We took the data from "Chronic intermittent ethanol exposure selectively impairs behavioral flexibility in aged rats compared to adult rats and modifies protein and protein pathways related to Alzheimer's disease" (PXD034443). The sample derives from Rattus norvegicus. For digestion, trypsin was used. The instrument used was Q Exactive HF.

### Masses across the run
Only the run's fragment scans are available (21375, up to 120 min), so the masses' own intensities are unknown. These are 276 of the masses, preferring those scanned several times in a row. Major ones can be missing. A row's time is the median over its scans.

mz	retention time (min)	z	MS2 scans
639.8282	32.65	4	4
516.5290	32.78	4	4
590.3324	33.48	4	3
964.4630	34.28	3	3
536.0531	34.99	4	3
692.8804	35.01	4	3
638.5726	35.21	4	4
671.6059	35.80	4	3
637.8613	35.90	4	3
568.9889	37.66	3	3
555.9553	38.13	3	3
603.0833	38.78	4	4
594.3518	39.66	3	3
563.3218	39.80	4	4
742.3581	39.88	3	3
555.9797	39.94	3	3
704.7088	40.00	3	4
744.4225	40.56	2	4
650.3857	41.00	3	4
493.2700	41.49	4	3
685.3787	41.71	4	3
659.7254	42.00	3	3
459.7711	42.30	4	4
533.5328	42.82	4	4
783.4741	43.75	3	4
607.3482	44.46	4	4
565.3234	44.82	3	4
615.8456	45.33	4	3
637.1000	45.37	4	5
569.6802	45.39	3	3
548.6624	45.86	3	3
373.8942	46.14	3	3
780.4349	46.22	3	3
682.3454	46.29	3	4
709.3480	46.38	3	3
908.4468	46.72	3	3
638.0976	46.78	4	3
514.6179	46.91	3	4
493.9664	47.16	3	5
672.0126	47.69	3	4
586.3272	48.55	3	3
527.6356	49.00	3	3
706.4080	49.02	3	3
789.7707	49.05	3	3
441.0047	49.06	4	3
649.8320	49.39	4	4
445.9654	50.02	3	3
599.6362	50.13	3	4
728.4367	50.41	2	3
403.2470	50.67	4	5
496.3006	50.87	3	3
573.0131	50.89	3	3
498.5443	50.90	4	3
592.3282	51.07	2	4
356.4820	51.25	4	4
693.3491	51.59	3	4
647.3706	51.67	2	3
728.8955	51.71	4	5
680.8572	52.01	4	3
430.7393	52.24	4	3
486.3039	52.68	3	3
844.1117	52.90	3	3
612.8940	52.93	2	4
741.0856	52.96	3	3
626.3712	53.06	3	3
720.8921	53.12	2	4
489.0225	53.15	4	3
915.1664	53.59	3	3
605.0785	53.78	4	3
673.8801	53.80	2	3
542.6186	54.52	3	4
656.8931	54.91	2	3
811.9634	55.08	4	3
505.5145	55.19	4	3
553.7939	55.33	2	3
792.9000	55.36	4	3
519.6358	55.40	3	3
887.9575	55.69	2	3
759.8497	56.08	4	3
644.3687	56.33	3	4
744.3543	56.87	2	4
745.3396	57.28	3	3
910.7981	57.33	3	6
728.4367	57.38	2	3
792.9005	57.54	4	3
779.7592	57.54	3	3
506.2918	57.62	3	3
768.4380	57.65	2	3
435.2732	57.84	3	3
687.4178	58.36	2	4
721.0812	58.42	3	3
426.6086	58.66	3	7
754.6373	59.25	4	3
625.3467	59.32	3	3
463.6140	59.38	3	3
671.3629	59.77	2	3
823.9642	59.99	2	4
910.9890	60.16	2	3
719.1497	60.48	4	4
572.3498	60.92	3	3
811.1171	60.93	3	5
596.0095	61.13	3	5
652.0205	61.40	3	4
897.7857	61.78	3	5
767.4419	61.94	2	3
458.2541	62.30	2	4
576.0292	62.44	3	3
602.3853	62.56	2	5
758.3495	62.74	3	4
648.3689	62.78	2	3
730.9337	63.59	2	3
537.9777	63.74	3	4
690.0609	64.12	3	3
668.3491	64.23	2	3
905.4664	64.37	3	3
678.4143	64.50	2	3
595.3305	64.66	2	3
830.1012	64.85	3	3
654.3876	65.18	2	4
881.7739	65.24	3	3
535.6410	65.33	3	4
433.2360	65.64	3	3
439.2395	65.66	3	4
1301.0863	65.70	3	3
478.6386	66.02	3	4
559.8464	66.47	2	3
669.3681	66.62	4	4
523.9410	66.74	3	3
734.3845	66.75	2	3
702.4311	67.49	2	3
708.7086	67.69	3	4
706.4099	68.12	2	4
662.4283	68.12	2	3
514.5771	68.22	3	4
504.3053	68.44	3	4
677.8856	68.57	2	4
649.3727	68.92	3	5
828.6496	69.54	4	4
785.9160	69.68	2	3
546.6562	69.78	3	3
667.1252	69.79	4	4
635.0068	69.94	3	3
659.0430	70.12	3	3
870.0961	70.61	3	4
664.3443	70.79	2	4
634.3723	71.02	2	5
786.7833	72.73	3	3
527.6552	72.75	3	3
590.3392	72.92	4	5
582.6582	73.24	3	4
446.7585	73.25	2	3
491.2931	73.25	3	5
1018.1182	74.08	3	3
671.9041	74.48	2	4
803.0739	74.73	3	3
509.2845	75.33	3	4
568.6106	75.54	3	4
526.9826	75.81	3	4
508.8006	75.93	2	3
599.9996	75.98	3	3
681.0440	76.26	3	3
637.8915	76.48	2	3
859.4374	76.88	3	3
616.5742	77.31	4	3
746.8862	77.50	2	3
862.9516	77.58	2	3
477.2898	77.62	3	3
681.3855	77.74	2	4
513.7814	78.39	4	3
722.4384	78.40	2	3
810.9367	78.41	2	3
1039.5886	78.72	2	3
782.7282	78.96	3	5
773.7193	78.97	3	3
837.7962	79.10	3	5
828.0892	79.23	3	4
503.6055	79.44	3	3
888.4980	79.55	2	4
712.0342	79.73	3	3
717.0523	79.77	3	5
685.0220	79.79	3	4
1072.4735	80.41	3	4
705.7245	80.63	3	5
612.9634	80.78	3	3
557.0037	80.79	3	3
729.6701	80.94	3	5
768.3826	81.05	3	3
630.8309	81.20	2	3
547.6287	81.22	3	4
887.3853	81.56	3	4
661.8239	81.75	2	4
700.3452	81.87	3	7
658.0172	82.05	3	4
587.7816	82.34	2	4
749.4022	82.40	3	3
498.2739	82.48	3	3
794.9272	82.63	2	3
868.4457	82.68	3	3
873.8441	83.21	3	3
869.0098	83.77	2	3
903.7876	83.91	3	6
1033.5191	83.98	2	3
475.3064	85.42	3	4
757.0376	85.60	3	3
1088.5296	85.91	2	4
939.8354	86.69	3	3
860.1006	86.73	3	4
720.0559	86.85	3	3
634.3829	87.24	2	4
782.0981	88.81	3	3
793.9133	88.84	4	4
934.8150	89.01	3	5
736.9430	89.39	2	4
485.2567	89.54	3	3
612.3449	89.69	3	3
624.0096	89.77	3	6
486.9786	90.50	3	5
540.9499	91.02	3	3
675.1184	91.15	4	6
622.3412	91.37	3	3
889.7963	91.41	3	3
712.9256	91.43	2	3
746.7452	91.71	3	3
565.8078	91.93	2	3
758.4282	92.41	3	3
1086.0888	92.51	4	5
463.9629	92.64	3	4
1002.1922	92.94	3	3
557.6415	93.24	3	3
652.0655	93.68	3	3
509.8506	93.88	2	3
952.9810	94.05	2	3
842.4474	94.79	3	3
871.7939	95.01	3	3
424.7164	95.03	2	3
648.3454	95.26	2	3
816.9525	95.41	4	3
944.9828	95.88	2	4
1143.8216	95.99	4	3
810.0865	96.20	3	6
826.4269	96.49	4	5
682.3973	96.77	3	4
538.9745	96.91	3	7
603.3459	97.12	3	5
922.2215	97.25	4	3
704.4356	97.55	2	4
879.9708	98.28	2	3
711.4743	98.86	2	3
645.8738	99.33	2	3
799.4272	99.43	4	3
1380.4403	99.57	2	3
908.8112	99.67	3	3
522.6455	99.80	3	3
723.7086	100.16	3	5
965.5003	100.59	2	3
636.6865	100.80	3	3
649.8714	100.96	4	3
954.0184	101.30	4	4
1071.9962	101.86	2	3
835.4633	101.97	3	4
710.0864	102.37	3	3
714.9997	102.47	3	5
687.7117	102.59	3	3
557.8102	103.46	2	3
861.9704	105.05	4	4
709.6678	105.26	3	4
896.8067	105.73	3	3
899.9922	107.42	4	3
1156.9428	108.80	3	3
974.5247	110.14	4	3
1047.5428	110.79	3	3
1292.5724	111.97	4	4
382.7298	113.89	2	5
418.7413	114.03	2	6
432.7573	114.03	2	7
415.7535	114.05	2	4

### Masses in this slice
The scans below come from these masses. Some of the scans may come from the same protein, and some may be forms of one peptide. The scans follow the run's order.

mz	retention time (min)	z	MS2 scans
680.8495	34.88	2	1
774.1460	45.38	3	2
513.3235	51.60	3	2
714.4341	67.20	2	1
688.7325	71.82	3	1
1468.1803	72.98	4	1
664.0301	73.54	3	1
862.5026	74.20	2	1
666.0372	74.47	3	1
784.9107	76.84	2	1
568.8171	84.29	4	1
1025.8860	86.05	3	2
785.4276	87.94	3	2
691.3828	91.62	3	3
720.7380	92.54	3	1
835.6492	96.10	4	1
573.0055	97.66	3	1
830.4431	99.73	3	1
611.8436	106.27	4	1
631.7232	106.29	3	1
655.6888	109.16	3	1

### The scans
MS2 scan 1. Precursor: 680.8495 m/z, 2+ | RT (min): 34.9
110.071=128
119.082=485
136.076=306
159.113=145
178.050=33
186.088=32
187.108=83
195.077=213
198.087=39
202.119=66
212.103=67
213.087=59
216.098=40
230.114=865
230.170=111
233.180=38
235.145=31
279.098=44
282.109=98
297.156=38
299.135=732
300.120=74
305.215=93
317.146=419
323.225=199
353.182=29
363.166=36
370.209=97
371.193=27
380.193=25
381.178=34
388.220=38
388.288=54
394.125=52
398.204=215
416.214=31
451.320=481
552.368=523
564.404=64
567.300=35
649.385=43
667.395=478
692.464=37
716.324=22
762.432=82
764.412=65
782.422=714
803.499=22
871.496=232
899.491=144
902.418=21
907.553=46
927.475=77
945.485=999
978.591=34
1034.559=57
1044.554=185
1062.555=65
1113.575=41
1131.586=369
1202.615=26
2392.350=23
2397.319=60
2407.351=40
Rank 1: TQSVYDDTK[TMTpro] (99%)
Peaks accounted for: 451.320 y1, 552.368 y2, 667.395 y3, 782.422 y4, 945.485 y5, 1044.554 y6, 1131.586 y7, 230.114 b2, 317.146 b3, 416.214 b4, 649.385 y3-H2O, 764.412 y4-H2O, 927.475 y5-H2O, 1113.575 y7-H2O, 212.103 b2-H2O, 213.087 b2-NH3, 299.135 b3-H2O, 300.120 b3-NH3, 398.204 b4-H2O, 202.119 a2, 388.220 a4, 159.113 int(SV-CO), 187.108 int(SV), 198.087 int(QS-H2O), 216.098 int(QS), 279.098 int(YD), 394.125 int(YDD), 136.076 Y immonium, 305.215 intact tag

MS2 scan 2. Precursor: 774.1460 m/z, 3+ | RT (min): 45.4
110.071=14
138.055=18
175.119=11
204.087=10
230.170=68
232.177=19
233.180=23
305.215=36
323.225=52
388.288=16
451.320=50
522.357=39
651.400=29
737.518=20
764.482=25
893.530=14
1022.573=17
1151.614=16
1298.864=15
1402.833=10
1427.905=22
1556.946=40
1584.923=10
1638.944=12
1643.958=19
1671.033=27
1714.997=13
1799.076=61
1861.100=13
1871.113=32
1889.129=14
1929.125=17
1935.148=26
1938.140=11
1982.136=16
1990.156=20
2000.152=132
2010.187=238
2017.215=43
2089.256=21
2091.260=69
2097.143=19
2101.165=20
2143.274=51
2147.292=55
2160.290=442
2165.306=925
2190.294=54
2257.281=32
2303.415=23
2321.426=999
Rank 1: [TMTpro]-K[TMTpro]K[TMTpro]EEELEAK[TMTpro] (90%)
Peaks accounted for: 451.320 y1, 522.357 y2, 651.400 y3, 764.482 y4, 893.530 y5, 1022.573 y6, 1151.614 y7, 737.518 b1, 1298.864 b3, 1427.905 b4, 1556.946 b5, 1799.076 b7, 305.215 intact tag

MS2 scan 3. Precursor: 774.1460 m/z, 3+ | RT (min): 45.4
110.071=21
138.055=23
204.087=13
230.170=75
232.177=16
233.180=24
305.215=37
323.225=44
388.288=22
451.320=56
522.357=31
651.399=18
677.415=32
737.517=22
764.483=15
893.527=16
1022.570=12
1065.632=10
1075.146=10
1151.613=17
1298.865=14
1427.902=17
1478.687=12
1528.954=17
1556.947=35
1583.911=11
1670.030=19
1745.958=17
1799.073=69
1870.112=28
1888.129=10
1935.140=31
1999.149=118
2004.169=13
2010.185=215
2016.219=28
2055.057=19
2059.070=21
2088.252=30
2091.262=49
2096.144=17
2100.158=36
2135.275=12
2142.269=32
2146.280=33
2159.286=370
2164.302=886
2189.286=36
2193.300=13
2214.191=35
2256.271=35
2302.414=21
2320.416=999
The same precursor as scan 2 and at about the same time. The peaks in common include scan 2's b7, y1, y2, y3, y4, y5, y6 and y7.
Rank 1: [TMTpro]-K[TMTpro]K[TMTpro]EEELEAK[TMTpro] (90%)
Peaks accounted for: 451.320 y1, 522.357 y2, 651.399 y3, 764.483 y4, 893.527 y5, 1022.570 y6, 1151.613 y7, 1583.911 y8, 737.517 b1, 1298.865 b3, 1427.902 b4, 1556.947 b5, 1670.030 b6, 1799.073 b7, 1870.112 b8, 1528.954 a5, 2320.416 parent, 305.215 intact tag

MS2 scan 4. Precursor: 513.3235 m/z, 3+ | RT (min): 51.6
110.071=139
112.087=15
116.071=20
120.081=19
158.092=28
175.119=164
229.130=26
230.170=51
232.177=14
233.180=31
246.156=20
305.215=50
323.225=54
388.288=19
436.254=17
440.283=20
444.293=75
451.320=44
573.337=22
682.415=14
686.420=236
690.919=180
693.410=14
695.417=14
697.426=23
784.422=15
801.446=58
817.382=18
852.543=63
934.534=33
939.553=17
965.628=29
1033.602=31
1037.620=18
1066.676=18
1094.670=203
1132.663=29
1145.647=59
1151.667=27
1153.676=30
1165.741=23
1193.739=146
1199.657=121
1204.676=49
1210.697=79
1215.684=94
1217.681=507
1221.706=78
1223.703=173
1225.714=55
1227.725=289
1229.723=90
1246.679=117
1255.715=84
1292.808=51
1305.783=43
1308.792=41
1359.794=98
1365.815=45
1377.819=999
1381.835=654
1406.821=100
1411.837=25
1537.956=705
Rank 1: [TMTpro]-K[TMTpro]DLEVVAR (99%)
Peaks accounted for: 175.119 y1, 246.156 y2, 444.293 y4, 573.337 y5, 686.420 y6, 801.446 y7, 852.543 b2, 965.628 b3, 1094.670 b4, 1193.739 b5, 1292.808 b6, 158.092 y1-NH3, 229.130 y2-NH3, 784.422 y7-NH3, 1066.676 a4, 1165.741 a5, 1537.956 parent, 112.087 R-NH3 immonium, 305.215 intact tag

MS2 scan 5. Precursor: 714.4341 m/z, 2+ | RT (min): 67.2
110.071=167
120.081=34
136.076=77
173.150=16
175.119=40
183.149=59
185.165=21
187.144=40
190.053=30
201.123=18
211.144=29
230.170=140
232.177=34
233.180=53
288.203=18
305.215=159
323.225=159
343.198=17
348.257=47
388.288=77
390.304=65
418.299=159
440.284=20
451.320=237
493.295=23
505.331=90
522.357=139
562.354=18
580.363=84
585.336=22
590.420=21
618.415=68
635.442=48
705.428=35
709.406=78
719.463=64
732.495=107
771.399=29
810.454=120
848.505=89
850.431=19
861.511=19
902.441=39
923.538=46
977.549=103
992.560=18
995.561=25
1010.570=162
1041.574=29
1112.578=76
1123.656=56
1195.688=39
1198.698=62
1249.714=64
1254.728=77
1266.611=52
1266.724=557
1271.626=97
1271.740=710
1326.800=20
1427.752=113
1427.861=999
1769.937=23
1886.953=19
Rank 1: [TMTpro]-LSLTEEK[TMTpro] (99%)
Peaks accounted for: 451.320 y1, 580.363 y2, 709.406 y3, 810.454 y4, 923.538 y5, 1010.570 y6, 418.299 b1, 505.331 b2, 618.415 b3, 719.463 b4, 848.505 b5, 977.549 b6, 562.354 y2-H2O, 992.560 y6-H2O, 390.304 a1, 590.420 a3, 705.428 parent-H2O²⁺, 1427.861 parent, 305.215 intact tag

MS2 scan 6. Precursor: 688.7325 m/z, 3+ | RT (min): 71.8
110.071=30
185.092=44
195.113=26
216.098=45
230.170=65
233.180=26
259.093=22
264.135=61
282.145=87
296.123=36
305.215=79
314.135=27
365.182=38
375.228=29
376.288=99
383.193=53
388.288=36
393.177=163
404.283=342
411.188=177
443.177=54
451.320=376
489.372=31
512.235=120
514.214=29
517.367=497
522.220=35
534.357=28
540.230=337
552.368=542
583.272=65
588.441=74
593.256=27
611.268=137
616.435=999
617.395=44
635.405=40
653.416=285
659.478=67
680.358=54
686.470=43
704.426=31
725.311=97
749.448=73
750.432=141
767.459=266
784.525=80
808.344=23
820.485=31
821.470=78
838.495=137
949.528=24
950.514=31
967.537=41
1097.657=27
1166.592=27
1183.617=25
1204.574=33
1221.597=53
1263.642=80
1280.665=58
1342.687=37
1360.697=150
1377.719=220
Rank 1: [TMTpro]-VLVAPPSEEANTTK[TMTpro] (99%)
Peaks accounted for: 451.320 y1, 552.368 y2, 653.416 y3, 767.459 y4, 838.495 y5, 967.537 y6, 1183.617 y8, 1280.665 y9, 1377.719 y10, 404.283 b1, 517.367 b2, 616.435 b3, 784.525 b5, 1097.657 b8, 534.357 y2-H2O, 635.405 y3-H2O, 749.448 y4-H2O, 750.432 y4-NH3, 375.228 y4-H2O²⁺, 820.485 y5-H2O, 821.470 y5-NH3, 949.528 y6-H2O, 950.514 y6-NH3, 1166.592 y8-NH3, 1263.642 y9-NH3, 1360.697 y10-NH3, 680.358 y10-H2O²⁺, 376.288 a1, 489.372 a2, 588.441 a3, 185.092 int(PS), 195.113 int(PP), 216.098 int(NT), 259.093 int(EE), 264.135 int(PPS-H2O), 282.145 int(PPS), 296.123 int(PSE-H2O), 314.135 int(PSE), 411.188 int(PPSE), 443.177 int(PSEE), 514.214 int(PSEEA), 540.230 int(PPSEE), 611.268 int(PPSEEA), 305.215 intact tag

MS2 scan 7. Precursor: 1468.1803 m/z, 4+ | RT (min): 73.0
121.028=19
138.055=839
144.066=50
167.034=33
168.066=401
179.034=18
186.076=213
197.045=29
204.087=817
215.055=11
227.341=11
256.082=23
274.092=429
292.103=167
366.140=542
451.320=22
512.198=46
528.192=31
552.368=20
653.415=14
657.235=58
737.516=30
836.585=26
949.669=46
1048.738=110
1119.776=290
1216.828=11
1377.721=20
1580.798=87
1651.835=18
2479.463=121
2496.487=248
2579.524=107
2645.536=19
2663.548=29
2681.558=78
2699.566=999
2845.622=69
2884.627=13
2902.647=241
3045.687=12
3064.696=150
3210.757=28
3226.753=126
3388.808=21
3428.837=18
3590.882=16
Rank 1: [TMTpro]-K[TMTpro]VLVAPPSEEAN[Glycan:HexNAc6Hex7Fuc1NeuAc3]TTK[TMTpro] with an M+1 precursor (90%)
Peaks accounted for: 451.320 y1, 552.368 y2, 653.415 y3, 1377.721 y10, 737.516 b1, 836.585 b2, 949.669 b3, 1048.738 b4, 1119.776 b5, 1216.828 b6, 138.055 ox HexNAc fragment, 144.066 ox HexNAc fragment, 168.066 ox HexNAc-2H2O, 186.076 ox HexNAc-H2O, 204.087 ox HexNAc, 274.092 ox NeuAc-H2O, 292.103 ox NeuAc, 366.140 ox HexHexNAc, 512.198 ox HexHexNAcFuc, 528.192 ox Hex2HexNAc, 657.235 ox HexHexNAcNeuAc, 2496.487 Y0, 2699.566 Y1, 2845.622 Y1+Fuc, 2902.647 Y2, 3064.696 Y3, 3226.753 Y4, 3388.808 Y5

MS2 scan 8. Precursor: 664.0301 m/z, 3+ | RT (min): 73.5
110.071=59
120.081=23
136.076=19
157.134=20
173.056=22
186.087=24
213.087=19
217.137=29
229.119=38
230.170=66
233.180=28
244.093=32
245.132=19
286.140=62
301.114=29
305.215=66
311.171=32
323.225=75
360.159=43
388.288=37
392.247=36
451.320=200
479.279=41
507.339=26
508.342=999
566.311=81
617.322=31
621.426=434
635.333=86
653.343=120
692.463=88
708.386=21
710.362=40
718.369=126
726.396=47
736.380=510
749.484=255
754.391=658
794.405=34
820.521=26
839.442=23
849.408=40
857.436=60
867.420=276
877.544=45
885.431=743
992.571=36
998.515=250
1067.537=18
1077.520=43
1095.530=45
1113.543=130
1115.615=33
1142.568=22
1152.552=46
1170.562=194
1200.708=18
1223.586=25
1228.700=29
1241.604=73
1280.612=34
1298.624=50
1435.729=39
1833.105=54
Rank 1: [TMTpro]-SSSSTMLDGAGALGK[TMTpro] (99%)
Peaks accounted for: 451.320 y1, 508.342 y2, 621.426 y3, 692.463 y4, 749.484 y5, 820.521 y6, 877.544 y7, 992.571 y8, 392.247 b1, 479.279 b2, 566.311 b3, 653.343 b4, 754.391 b5, 885.431 b6, 998.515 b7, 1113.543 b8, 1170.562 b9, 1241.604 b10, 1298.624 b11, 635.333 b4-H2O, 736.380 b5-H2O, 867.420 b6-H2O, 1095.530 b8-H2O, 1152.552 b9-H2O, 1223.586 b10-H2O, 1280.612 b11-H2O, 726.396 a5, 857.436 a6, 1142.568 a9, 173.056 int(DG), 186.087 int(GAG), 217.137 int(ML-CO), 229.119 int(LD), 244.093 int(DGA), 245.132 int(ML), 286.140 int(LDG), 301.114 int(DGAG), 360.159 int(MLD), 305.215 intact tag

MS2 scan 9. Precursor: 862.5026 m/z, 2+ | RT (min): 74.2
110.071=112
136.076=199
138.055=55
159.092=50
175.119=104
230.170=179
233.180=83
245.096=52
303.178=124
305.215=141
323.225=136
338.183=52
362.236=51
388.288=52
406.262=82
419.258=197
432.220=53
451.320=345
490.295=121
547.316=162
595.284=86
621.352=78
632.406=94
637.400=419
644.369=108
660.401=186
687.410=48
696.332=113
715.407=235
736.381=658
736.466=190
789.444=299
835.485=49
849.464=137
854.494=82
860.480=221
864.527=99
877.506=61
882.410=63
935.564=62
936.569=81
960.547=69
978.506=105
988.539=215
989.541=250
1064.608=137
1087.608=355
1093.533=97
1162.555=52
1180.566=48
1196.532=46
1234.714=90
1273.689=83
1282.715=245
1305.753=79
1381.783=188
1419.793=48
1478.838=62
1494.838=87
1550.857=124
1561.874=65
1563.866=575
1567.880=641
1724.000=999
Rank 1: [TMTpro]-NAGIEAQVWK[TMTpro] (99%)
Peaks accounted for: 451.320 y1, 637.400 y2, 736.466 y3, 864.527 y4, 935.564 y5, 1064.608 y6, 1234.714 y8, 1305.753 y9, 419.258 b1, 490.295 b2, 547.316 b3, 660.401 b4, 789.444 b5, 860.480 b6, 988.539 b7, 1087.608 b8, 1273.689 b9, 644.369 y9-H2O²⁺, 632.406 a4, 960.547 a7, 1724.000 parent, 159.092 W immonium, 305.215 intact tag, 989.541 b7 iso1

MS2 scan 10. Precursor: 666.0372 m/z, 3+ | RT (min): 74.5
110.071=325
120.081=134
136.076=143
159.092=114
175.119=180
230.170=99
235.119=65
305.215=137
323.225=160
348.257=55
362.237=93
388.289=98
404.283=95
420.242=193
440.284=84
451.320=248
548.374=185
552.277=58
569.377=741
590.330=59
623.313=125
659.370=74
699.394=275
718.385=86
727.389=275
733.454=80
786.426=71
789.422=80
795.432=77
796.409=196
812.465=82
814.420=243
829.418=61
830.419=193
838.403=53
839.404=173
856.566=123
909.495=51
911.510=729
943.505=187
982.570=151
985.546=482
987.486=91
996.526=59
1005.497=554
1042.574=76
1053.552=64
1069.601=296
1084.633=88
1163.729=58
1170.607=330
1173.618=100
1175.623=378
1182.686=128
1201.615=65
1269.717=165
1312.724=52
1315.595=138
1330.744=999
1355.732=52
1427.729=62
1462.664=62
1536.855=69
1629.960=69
Rank 1: [TMTpro]-GMPHSLSGLQDPIIAR (99%)
Peaks accounted for: 175.119 y1, 569.377 y5, 812.465 y7, 982.570 y9, 1069.601 y10, 1182.686 y11, 1269.717 y12, 362.237 b1, 590.330 b3, 727.389 b4, 814.420 b5, 1427.729 b11, 795.432 y7-NH3, 796.409 b5-H2O, 909.495 b6-H2O, 996.526 b7-H2O, 1053.552 b8-H2O, 699.394 a4, 786.426 a5, 110.071 H immonium, 305.215 intact tag

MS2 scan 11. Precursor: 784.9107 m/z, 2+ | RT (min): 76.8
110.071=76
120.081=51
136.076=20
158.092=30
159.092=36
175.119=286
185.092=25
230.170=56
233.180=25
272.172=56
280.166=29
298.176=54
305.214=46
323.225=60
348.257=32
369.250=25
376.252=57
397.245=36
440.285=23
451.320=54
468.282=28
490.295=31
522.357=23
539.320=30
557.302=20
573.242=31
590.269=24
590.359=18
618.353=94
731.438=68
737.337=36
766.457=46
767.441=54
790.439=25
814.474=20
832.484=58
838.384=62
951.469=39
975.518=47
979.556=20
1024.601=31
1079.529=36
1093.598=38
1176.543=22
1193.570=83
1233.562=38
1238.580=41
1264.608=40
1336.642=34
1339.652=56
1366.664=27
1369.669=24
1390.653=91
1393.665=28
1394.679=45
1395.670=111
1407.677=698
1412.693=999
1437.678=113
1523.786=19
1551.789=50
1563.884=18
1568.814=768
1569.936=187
Rank 1: [TMTpro]-ANQITFNWDR (99%)
Peaks accounted for: 175.119 y1, 590.269 y4, 737.337 y5, 838.384 y6, 951.469 y7, 1079.529 y8, 1193.570 y9, 376.252 b1, 490.295 b2, 618.353 b3, 731.438 b4, 832.484 b5, 979.556 b6, 1093.598 b7, 158.092 y1-NH3, 573.242 y4-NH3, 1176.543 y9-NH3, 814.474 b5-H2O, 348.257 a1, 590.359 a3, 1568.814 parent, 120.081 F immonium, 159.092 W immonium, 305.214 intact tag

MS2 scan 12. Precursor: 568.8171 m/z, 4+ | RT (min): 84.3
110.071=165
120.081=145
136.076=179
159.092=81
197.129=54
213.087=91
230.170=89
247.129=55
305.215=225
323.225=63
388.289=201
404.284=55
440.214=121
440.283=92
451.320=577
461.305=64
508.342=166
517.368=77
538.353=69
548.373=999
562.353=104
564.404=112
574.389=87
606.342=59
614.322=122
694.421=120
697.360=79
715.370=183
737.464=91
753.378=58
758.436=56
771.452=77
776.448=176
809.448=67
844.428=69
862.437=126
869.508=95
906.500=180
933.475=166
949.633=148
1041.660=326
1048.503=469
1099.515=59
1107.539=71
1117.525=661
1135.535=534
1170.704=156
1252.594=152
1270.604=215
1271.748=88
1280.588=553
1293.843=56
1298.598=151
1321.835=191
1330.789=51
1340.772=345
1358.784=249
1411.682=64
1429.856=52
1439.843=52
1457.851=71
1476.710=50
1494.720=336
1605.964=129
Rank 1: [TMTpro]-GDHTFADSYITVLPK[TMTpro] (99%)
Peaks accounted for: 451.320 y1, 548.373 y2, 614.322 b3, 715.370 b4, 862.437 b5, 933.475 b6, 1048.503 b7, 1135.535 b8, 1298.598 b9, 1411.682 b10, 697.360 b4-H2O, 844.428 b5-H2O, 1117.525 b8-H2O, 1280.588 b9-H2O, 1494.720 b11-H2O, 1107.539 a8, 1270.604 a9, 110.071 H immonium, 120.081 F immonium, 136.076 Y immonium, 305.215 intact tag

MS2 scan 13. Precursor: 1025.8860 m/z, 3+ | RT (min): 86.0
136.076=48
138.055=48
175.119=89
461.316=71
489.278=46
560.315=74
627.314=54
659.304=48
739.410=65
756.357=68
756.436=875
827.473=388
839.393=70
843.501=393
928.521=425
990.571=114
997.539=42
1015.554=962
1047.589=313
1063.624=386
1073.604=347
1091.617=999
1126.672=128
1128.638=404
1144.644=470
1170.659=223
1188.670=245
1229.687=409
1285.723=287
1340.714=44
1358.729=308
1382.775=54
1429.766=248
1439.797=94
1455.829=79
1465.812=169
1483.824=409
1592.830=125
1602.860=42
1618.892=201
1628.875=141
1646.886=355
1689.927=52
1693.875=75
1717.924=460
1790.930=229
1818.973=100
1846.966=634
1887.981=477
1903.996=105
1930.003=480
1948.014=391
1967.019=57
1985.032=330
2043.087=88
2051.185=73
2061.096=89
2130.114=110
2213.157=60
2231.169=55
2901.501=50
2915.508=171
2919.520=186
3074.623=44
Rank 1: [TMTpro]-RPLGN[Deamidated]FTPPPTYAETLSTAPVASQVR (95%)
Peaks accounted for: 175.119 y1, 489.278 y4, 560.315 y5, 756.436 y7, 827.473 y8, 928.521 y9, 1015.554 y10, 1128.638 y11, 1229.687 y12, 1358.729 y13, 1429.766 y14, 1592.830 y15, 1693.875 y16, 1790.930 y17, 1887.981 y18, 1985.032 y19, 461.316 b1, 843.501 b5, 990.571 b6, 1091.617 b7, 1188.670 b8, 1285.723 b9, 1382.775 b10, 1483.824 b11, 1646.886 b12, 1717.924 b13, 1846.966 b14, 1948.014 b15, 2061.096 b16, 739.410 y7-NH3, 997.539 y10-H2O, 1340.714 y13-H2O, 1967.019 y19-H2O, 1073.604 b7-H2O, 1170.659 b8-H2O, 1465.812 b11-H2O, 1628.875 b12-H2O, 1930.003 b15-H2O, 2043.087 b16-H2O, 2130.114 b17-H2O, 2231.169 b18-H2O, 1063.624 a7, 1455.829 a11, 1618.892 a12, 1689.927 a13, 1818.973 a14, 627.314 int(PPPTYA), 659.304 int(PPTYAE), 136.076 Y immonium

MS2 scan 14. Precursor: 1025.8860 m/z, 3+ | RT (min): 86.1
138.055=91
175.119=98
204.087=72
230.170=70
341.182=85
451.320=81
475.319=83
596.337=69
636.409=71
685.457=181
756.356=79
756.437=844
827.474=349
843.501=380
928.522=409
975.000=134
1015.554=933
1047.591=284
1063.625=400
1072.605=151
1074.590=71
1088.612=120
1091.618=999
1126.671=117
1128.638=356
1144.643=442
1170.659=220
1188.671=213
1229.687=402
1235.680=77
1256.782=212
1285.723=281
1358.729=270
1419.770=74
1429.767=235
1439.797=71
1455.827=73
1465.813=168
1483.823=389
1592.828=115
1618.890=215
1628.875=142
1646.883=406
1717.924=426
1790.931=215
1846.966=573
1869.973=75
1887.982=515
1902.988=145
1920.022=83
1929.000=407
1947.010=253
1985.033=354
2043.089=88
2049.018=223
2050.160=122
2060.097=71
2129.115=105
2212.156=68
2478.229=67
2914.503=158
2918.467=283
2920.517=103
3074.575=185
The same precursor as scan 13 and at about the same time. Shared peaks include scan 13's y11, y12, y13, y14, y15, y17, y18 and y19.
Rank 1: [TMTpro]-RPLGN[Deamidated]FTPPPTYAETLSTAPVASQVR (95%)
Peaks accounted for: 175.119 y1, 756.437 y7, 827.474 y8, 928.522 y9, 1015.554 y10, 1128.638 y11, 1229.687 y12, 1358.729 y13, 1429.767 y14, 1592.828 y15, 1790.931 y17, 1887.982 y18, 1985.033 y19, 843.501 b5, 1091.618 b7, 1188.671 b8, 1285.723 b9, 1483.823 b11, 1646.883 b12, 1717.924 b13, 1846.966 b14, 1869.973 y18-H2O, 1170.659 b8-H2O, 1465.813 b11-H2O, 1628.875 b12-H2O, 2043.089 b16-H2O, 1063.625 a7, 1455.827 a11, 1618.890 a12

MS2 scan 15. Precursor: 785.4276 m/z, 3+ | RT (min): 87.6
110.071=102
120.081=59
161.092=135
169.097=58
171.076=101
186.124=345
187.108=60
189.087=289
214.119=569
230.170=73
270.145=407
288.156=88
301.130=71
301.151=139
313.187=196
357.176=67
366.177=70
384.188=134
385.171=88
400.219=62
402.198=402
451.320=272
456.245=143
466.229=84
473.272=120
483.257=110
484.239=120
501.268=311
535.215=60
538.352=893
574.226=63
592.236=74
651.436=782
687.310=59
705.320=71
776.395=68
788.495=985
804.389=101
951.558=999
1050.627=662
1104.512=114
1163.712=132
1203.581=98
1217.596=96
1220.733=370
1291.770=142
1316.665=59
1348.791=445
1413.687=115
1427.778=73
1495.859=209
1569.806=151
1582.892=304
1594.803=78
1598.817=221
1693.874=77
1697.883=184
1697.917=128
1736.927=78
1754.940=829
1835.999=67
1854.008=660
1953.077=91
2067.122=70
Rank 1: TSVNVVGDSFGAGIVYHLSK[TMTpro] (99%)
Peaks accounted for: 451.320 y1, 538.352 y2, 651.436 y3, 788.495 y4, 951.558 y5, 1050.627 y6, 1163.712 y7, 1220.733 y8, 1291.770 y9, 1348.791 y10, 1495.859 y11, 1582.892 y12, 1697.917 y13, 1754.940 y14, 1854.008 y15, 1953.077 y16, 2067.122 y17, 189.087 b2, 288.156 b3, 402.198 b4, 501.268 b5, 1736.927 y14-H2O, 1835.999 y15-H2O, 171.076 b2-H2O, 270.145 b3-H2O, 384.188 b4-H2O, 385.171 b4-NH3, 483.257 b5-H2O, 484.239 b5-NH3, 161.092 a2, 473.272 a5, 169.097 int(SV-H2O), 186.124 int(VN-CO), 187.108 int(SV), 214.119 int(VN), 301.130 int(YH), 301.151 int(SVN), 313.187 int(VNV), 400.219 int(SVNV), 110.071 H immonium, 120.081 F immonium

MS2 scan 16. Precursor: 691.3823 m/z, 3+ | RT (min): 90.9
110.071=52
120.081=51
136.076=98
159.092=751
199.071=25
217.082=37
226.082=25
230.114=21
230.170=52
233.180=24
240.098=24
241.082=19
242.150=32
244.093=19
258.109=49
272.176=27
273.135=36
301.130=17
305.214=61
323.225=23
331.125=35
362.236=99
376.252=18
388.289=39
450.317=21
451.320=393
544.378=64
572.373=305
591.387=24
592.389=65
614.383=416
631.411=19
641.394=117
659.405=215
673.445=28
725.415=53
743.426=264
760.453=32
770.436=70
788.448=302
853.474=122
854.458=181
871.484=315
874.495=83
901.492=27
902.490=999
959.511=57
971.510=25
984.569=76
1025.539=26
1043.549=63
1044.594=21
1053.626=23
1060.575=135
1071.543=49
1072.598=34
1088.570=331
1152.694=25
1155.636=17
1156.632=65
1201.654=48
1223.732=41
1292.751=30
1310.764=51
Rank 1: [TMTpro]-GPLSENWIQEYK[TMTpro] (99%)
Peaks accounted for: 451.320 y1, 614.383 y2, 743.426 y3, 871.484 y4, 984.569 y5, 362.236 b1, 572.373 b3, 659.405 b4, 788.448 b5, 902.490 b6, 1088.570 b7, 1201.654 b8, 725.415 y3-H2O, 853.474 y4-H2O, 854.458 y4-NH3, 641.394 b4-H2O, 770.436 b5-H2O, 1071.543 b7-NH3, 544.378 a3, 631.411 a4, 760.453 a5, 874.495 a6, 1060.575 a7, 199.071 int(SE-H2O), 217.082 int(SE), 226.082 int(EN-H2O), 230.114 int(QE-CO), 240.098 int(QE-H2O), 242.150 int(IQ), 244.093 int(EN), 258.109 int(QE), 273.135 int(NW-CO), 301.130 int(NW), 331.125 int(SEN), 136.076 Y immonium, 159.092 W immonium, 305.214 intact tag

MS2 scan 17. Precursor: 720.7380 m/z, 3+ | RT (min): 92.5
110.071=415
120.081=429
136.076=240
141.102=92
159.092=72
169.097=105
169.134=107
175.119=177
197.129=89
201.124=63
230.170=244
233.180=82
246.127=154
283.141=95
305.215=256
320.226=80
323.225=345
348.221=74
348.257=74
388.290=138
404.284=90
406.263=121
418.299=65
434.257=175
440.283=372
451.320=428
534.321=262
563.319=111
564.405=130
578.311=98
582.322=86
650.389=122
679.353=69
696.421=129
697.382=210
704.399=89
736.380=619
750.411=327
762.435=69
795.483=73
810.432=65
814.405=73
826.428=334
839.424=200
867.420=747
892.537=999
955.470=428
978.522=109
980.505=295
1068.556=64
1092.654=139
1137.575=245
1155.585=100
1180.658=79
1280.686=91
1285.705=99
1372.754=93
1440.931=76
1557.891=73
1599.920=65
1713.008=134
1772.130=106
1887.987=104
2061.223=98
Rank 1: [TMTpro]-TQYEEISIPVALLSHR (99%)
Peaks accounted for: 175.119 y1, 696.421 y6, 795.483 y7, 892.537 y8, 1092.654 y10, 406.263 b1, 534.321 b2, 697.382 b3, 826.428 b4, 955.470 b5, 1068.556 b6, 1155.585 b7, 1137.575 b7-H2O, 110.071 H immonium, 136.076 Y immonium, 305.215 intact tag

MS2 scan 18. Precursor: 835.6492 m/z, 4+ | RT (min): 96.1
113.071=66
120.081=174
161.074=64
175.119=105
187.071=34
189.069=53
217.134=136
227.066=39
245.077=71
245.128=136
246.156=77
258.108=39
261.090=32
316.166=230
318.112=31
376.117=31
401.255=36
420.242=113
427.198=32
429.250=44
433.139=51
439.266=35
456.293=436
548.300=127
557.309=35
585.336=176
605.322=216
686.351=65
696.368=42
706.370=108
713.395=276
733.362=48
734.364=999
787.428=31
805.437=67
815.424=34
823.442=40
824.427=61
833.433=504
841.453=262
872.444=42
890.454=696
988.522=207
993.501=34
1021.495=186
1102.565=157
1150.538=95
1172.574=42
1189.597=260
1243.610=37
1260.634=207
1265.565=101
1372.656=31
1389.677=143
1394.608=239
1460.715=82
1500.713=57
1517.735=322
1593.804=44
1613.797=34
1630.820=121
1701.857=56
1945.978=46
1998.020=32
Rank 1: [TMTpro]-DQGEVGMEDEPFALGAEASNFQQEPIAR (99%)
Peaks accounted for: 175.119 y1, 246.156 y2, 456.293 y4, 585.336 y5, 713.395 y6, 841.453 y7, 988.522 y8, 1102.565 y9, 1189.597 y10, 1260.634 y11, 1389.677 y12, 1460.715 y13, 1517.735 y14, 1630.820 y15, 1701.857 y16, 1945.978 y18, 420.242 b1, 548.300 b2, 605.322 b3, 734.364 b4, 833.433 b5, 890.454 b6, 1021.495 b7, 1150.538 b8, 1265.565 b9, 1394.608 b10, 439.266 y4-NH3, 696.368 y6-NH3, 823.442 y7-H2O, 824.427 y7-NH3, 1172.574 y10-NH3, 1243.610 y11-NH3, 1372.656 y12-NH3, 1500.713 y14-NH3, 1613.797 y15-NH3, 815.424 b5-H2O, 872.444 b6-H2O, 706.370 a4, 805.437 a5, 993.501 a7, 161.074 int(GM-CO), 187.071 int(GE), 189.069 int(GM), 217.134 int(PF-CO), 227.066 int(ED-H2O), 245.077 int(ED), 245.128 int(PF), 258.108 int(QE), 261.090 int(ME), 316.166 int(PFA), 318.112 int(GME), 376.117 int(MED), 429.250 int(PFAL), 433.139 int(GMED), 557.309 int(PFALGA), 120.081 F immonium

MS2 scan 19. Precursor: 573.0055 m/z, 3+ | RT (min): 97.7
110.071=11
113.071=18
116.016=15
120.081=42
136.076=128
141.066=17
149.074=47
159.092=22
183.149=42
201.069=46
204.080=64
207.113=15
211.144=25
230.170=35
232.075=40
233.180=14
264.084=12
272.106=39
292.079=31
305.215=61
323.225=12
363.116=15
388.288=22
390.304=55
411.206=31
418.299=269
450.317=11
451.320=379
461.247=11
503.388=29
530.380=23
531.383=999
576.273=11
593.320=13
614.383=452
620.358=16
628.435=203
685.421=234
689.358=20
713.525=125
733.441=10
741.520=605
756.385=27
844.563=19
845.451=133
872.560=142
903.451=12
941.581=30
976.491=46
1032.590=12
Rank 1: [TMTpro]-LLPIMC[Carbamidomethyl]AYK[TMTpro] (99%)
Peaks accounted for: 451.320 y1, 614.383 y2, 685.421 y3, 845.451 y4, 976.491 y5, 418.299 b1, 531.383 b2, 628.435 b3, 741.520 b4, 872.560 b5, 1032.590 b6, 390.304 a1, 503.388 a2, 713.525 a4, 844.563 a5, 183.149 int(LP-CO), 204.080 int(C[Carbamidomethyl]A-CO), 211.144 int(LP), 232.075 int(C[Carbamidomethyl]A), 264.084 int(MC[Carbamidomethyl]-CO), 292.079 int(MC[Carbamidomethyl]), 363.116 int(MC[Carbamidomethyl]A), 136.076 Y immonium, 305.215 intact tag

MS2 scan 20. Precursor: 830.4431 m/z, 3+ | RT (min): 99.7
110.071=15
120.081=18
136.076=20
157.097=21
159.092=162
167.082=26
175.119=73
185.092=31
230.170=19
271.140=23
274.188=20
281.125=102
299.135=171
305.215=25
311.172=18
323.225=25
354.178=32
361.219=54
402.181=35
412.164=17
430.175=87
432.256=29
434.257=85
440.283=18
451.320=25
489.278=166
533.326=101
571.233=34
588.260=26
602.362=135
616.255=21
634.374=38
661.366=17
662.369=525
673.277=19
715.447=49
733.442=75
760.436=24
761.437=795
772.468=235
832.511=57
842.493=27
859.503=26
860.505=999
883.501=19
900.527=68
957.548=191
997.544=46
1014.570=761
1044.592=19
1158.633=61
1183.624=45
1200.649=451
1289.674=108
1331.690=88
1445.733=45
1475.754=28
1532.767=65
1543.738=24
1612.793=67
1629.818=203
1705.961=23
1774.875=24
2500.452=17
Rank 1: [TMTpro]-EVEVVPSNMWGGQGLLGASVR (99%)
Peaks accounted for: 175.119 y1, 274.188 y2, 361.219 y3, 432.256 y4, 489.278 y5, 602.362 y6, 715.447 y7, 772.468 y8, 900.527 y9, 1014.570 y11, 1200.649 y12, 1331.690 y13, 1445.733 y14, 1629.818 y16, 434.257 b1, 533.326 b2, 662.369 b3, 761.437 b4, 860.505 b5, 1044.592 b7, 1158.633 b8, 1289.674 b9, 1475.754 b10, 1532.767 b11, 1774.875 b14, 883.501 y9-NH3, 997.544 y11-NH3, 1183.624 y12-NH3, 1612.793 y16-NH3, 842.493 b5-H2O, 634.374 a3, 733.442 a4, 832.511 a5, 157.097 int(PS-CO), 167.082 int(PS-H2O), 185.092 int(PS), 281.125 int(PSN-H2O), 299.135 int(PSN), 430.175 int(PSNM), 616.255 int(PSNMW), 673.277 int(PSNMWG), 159.092 W immonium, 305.215 intact tag

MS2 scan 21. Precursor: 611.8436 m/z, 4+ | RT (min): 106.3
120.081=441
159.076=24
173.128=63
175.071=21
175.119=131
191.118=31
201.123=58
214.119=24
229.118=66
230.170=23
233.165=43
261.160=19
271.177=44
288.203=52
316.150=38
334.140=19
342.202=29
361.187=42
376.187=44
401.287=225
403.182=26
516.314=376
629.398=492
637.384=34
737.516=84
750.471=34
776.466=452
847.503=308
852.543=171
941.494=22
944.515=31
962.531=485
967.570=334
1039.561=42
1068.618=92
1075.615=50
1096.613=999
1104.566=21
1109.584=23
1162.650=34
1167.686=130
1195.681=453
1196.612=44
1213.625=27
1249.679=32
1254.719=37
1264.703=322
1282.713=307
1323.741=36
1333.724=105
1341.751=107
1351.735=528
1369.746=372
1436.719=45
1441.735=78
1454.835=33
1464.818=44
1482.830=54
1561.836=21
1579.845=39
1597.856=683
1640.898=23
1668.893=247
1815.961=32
Rank 1: [TMTpro]-K[TMTpro]N[Deamidated]DEVSSLDAFLDLIR (99%)
Peaks accounted for: 175.119 y1, 288.203 y2, 401.287 y3, 516.314 y4, 629.398 y5, 776.466 y6, 847.503 y7, 962.531 y8, 1075.615 y9, 1162.650 y10, 1249.679 y11, 737.516 b1, 852.543 b2, 967.570 b3, 1096.613 b4, 1195.681 b5, 1282.713 b6, 1369.746 b7, 1482.830 b8, 1597.856 b9, 1668.893 b10, 1815.961 b11, 271.177 y2-NH3, 944.515 y8-H2O, 1264.703 b6-H2O, 1351.735 b7-H2O, 1464.818 b8-H2O, 1579.845 b9-H2O, 1068.618 a4, 1167.686 a5, 1254.719 a6, 1341.751 a7, 1454.835 a8, 1640.898 a10, 173.128 int(SL-CO), 175.071 int(SS), 201.123 int(SL), 229.118 int(EV), 233.165 int(FL-CO), 261.160 int(FL), 316.150 int(EVS), 334.140 int(DAF), 342.202 int(LDL), 376.187 int(FLD), 403.182 int(EVSS), 120.081 F immonium

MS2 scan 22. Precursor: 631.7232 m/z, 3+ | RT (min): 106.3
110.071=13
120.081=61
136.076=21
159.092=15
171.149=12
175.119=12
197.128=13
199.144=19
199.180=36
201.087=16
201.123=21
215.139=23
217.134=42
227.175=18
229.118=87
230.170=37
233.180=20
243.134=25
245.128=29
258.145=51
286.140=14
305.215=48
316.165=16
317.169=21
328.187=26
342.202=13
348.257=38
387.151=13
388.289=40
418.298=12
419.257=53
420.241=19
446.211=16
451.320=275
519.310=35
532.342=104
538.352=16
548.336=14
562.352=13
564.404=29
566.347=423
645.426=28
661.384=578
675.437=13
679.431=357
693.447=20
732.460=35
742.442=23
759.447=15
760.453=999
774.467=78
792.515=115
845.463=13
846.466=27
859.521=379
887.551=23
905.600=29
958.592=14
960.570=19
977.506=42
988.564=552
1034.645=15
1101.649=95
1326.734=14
Rank 1: [TMTpro]-NIEVVELLLDK[TMTpro] (99%)
Peaks accounted for: 451.320 y1, 566.347 y2, 679.431 y3, 792.515 y4, 905.600 y5, 1034.645 y6, 419.257 b1, 532.342 b2, 661.384 b3, 760.453 b4, 859.521 b5, 988.564 b6, 1101.649 b7, 548.336 y2-H2O, 742.442 b4-H2O, 732.460 a4, 960.570 a6, 171.149 int(VV-CO), 199.144 int(VV), 199.180 int(LL-CO), 201.123 int(EV-CO), 215.139 int(IE-CO), 227.175 int(LL), 229.118 int(EV), 243.134 int(IE), 328.187 int(EVV), 342.202 int(IEV), 305.215 intact tag

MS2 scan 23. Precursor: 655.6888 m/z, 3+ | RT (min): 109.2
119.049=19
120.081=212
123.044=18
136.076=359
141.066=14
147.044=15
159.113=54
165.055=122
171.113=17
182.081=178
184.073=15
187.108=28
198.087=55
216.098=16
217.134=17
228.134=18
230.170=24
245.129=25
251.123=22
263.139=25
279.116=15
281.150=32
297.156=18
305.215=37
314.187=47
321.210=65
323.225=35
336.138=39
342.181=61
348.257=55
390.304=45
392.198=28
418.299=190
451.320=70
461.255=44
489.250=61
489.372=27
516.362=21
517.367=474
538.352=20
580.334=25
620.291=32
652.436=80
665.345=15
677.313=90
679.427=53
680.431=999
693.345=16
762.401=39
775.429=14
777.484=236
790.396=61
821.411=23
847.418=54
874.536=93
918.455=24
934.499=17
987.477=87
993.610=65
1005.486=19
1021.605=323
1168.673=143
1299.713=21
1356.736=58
Rank 1: [TMTpro]-LVYPPFFMGLGASVY (99%)
Peaks accounted for: 182.081 y1, 281.150 y2, 418.299 b1, 517.367 b2, 680.431 b3, 777.484 b4, 874.536 b5, 1021.605 b6, 1168.673 b7, 1299.713 b8, 1356.736 b9, 263.139 y2-H2O, 390.304 a1, 489.372 a2, 652.436 a3, 993.610 a6, 159.113 int(SV-CO), 171.113 int(GL), 187.108 int(SV), 198.087 int(GAS-H2O), 216.098 int(GAS), 217.134 int(PF-CO), 228.134 int(GLG), 245.129 int(PF), 251.123 int(FM-CO), 279.116 int(FM), 336.138 int(FMG), 342.181 int(PPF), 392.198 int(PFF), 489.250 int(PPFF), 620.291 int(PPFFM), 677.313 int(PPFFMG), 693.345 int(PFFMGL), 120.081 F immonium, 136.076 Y immonium, 305.215 intact tag

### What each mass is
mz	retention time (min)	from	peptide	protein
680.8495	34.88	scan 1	TQSVYDDTK[TMTpro]	Slc1a2
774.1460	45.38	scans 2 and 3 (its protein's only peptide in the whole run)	[TMTpro]-K[TMTpro]K[TMTpro]EEELEAK[TMTpro]	Fam107a (rests on one peptide)
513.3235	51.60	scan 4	[TMTpro]-K[TMTpro]DLEVVAR	Slc1a2
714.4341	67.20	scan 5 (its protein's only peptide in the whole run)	[TMTpro]-LSLTEEK[TMTpro]	Abcd1 (rests on one peptide)
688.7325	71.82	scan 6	[TMTpro]-VLVAPPSEEANTTK[TMTpro]	Slc1a2
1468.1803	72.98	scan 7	[TMTpro]-K[TMTpro]VLVAPPSEEAN[Glycan:HexNAc6Hex7Fuc1NeuAc3]TTK[TMTpro] with an M+1 precursor	Slc1a2
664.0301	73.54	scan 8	[TMTpro]-SSSSTMLDGAGALGK[TMTpro]	Pitpnm2
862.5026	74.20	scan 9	[TMTpro]-NAGIEAQVWK[TMTpro]	Synpo
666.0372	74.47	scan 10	[TMTpro]-GMPHSLSGLQDPIIAR	Kidins220
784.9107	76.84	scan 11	[TMTpro]-ANQITFNWDR	Kidins220
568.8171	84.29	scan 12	[TMTpro]-GDHTFADSYITVLPK[TMTpro]	Pitpnm2
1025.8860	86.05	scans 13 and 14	[TMTpro]-RPLGN[Deamidated]FTPPPTYAETLSTAPVASQVR	Synpo
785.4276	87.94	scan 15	TSVNVVGDSFGAGIVYHLSK[TMTpro]	Slc1a2
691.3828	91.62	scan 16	[TMTpro]-GPLSENWIQEYK[TMTpro]	Pitpnm2
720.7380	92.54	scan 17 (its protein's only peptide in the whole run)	[TMTpro]-TQYEEISIPVALLSHR	Sppl2b (rests on one peptide)
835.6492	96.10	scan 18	[TMTpro]-DQGEVGMEDEPFALGAEASNFQQEPIAR	Synpo
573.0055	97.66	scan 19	[TMTpro]-LLPIMC[Carbamidomethyl]AYK[TMTpro]	Pitpnm2
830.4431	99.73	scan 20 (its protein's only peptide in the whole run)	[TMTpro]-EVEVVPSNMWGGQGLLGASVR	Gorasp1 (rests on one peptide)
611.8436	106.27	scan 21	[TMTpro]-K[TMTpro]N[Deamidated]DEVSSLDAFLDLIR	Slc1a2
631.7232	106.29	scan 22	[TMTpro]-NIEVVELLLDK[TMTpro]	Kidins220
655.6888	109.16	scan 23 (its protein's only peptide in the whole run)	[TMTpro]-LVYPPFFMGLGASVY	Apoo (rests on one peptide)

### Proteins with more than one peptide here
- Scans 1, 4, 6, 7, 15 and 21: 6 peptides of Excitatory amino acid transporter 2 (Slc1a2, P31596). These scans cover residues 158-173, 194-208, 303-310, 478-497 and 518-526 of its 573 residues.
- Scans 8, 12, 16 and 19: 4 peptides of Phosphatidylinositol transfer protein, membrane-associated 2 (Pitpnm2, A0A8I6AUE0). These scans cover residues 170-181, 184-192, 686-700 and 1125-1139 of its 1385 residues.
- Scans 9, 13, 14 and 18: 3 peptides of Synaptopodin (Synpo, Q9Z327). These scans cover residues 543-568, 643-670 and 916-925 of its 931 residues.
- Scans 10, 11 and 22: 3 peptides of Kinase D-interacting substrate of 220 kDa (Kidins220, Q9EQG6). These scans cover residues 347-357, 955-964 and 1619-1634 of its 1762 residues.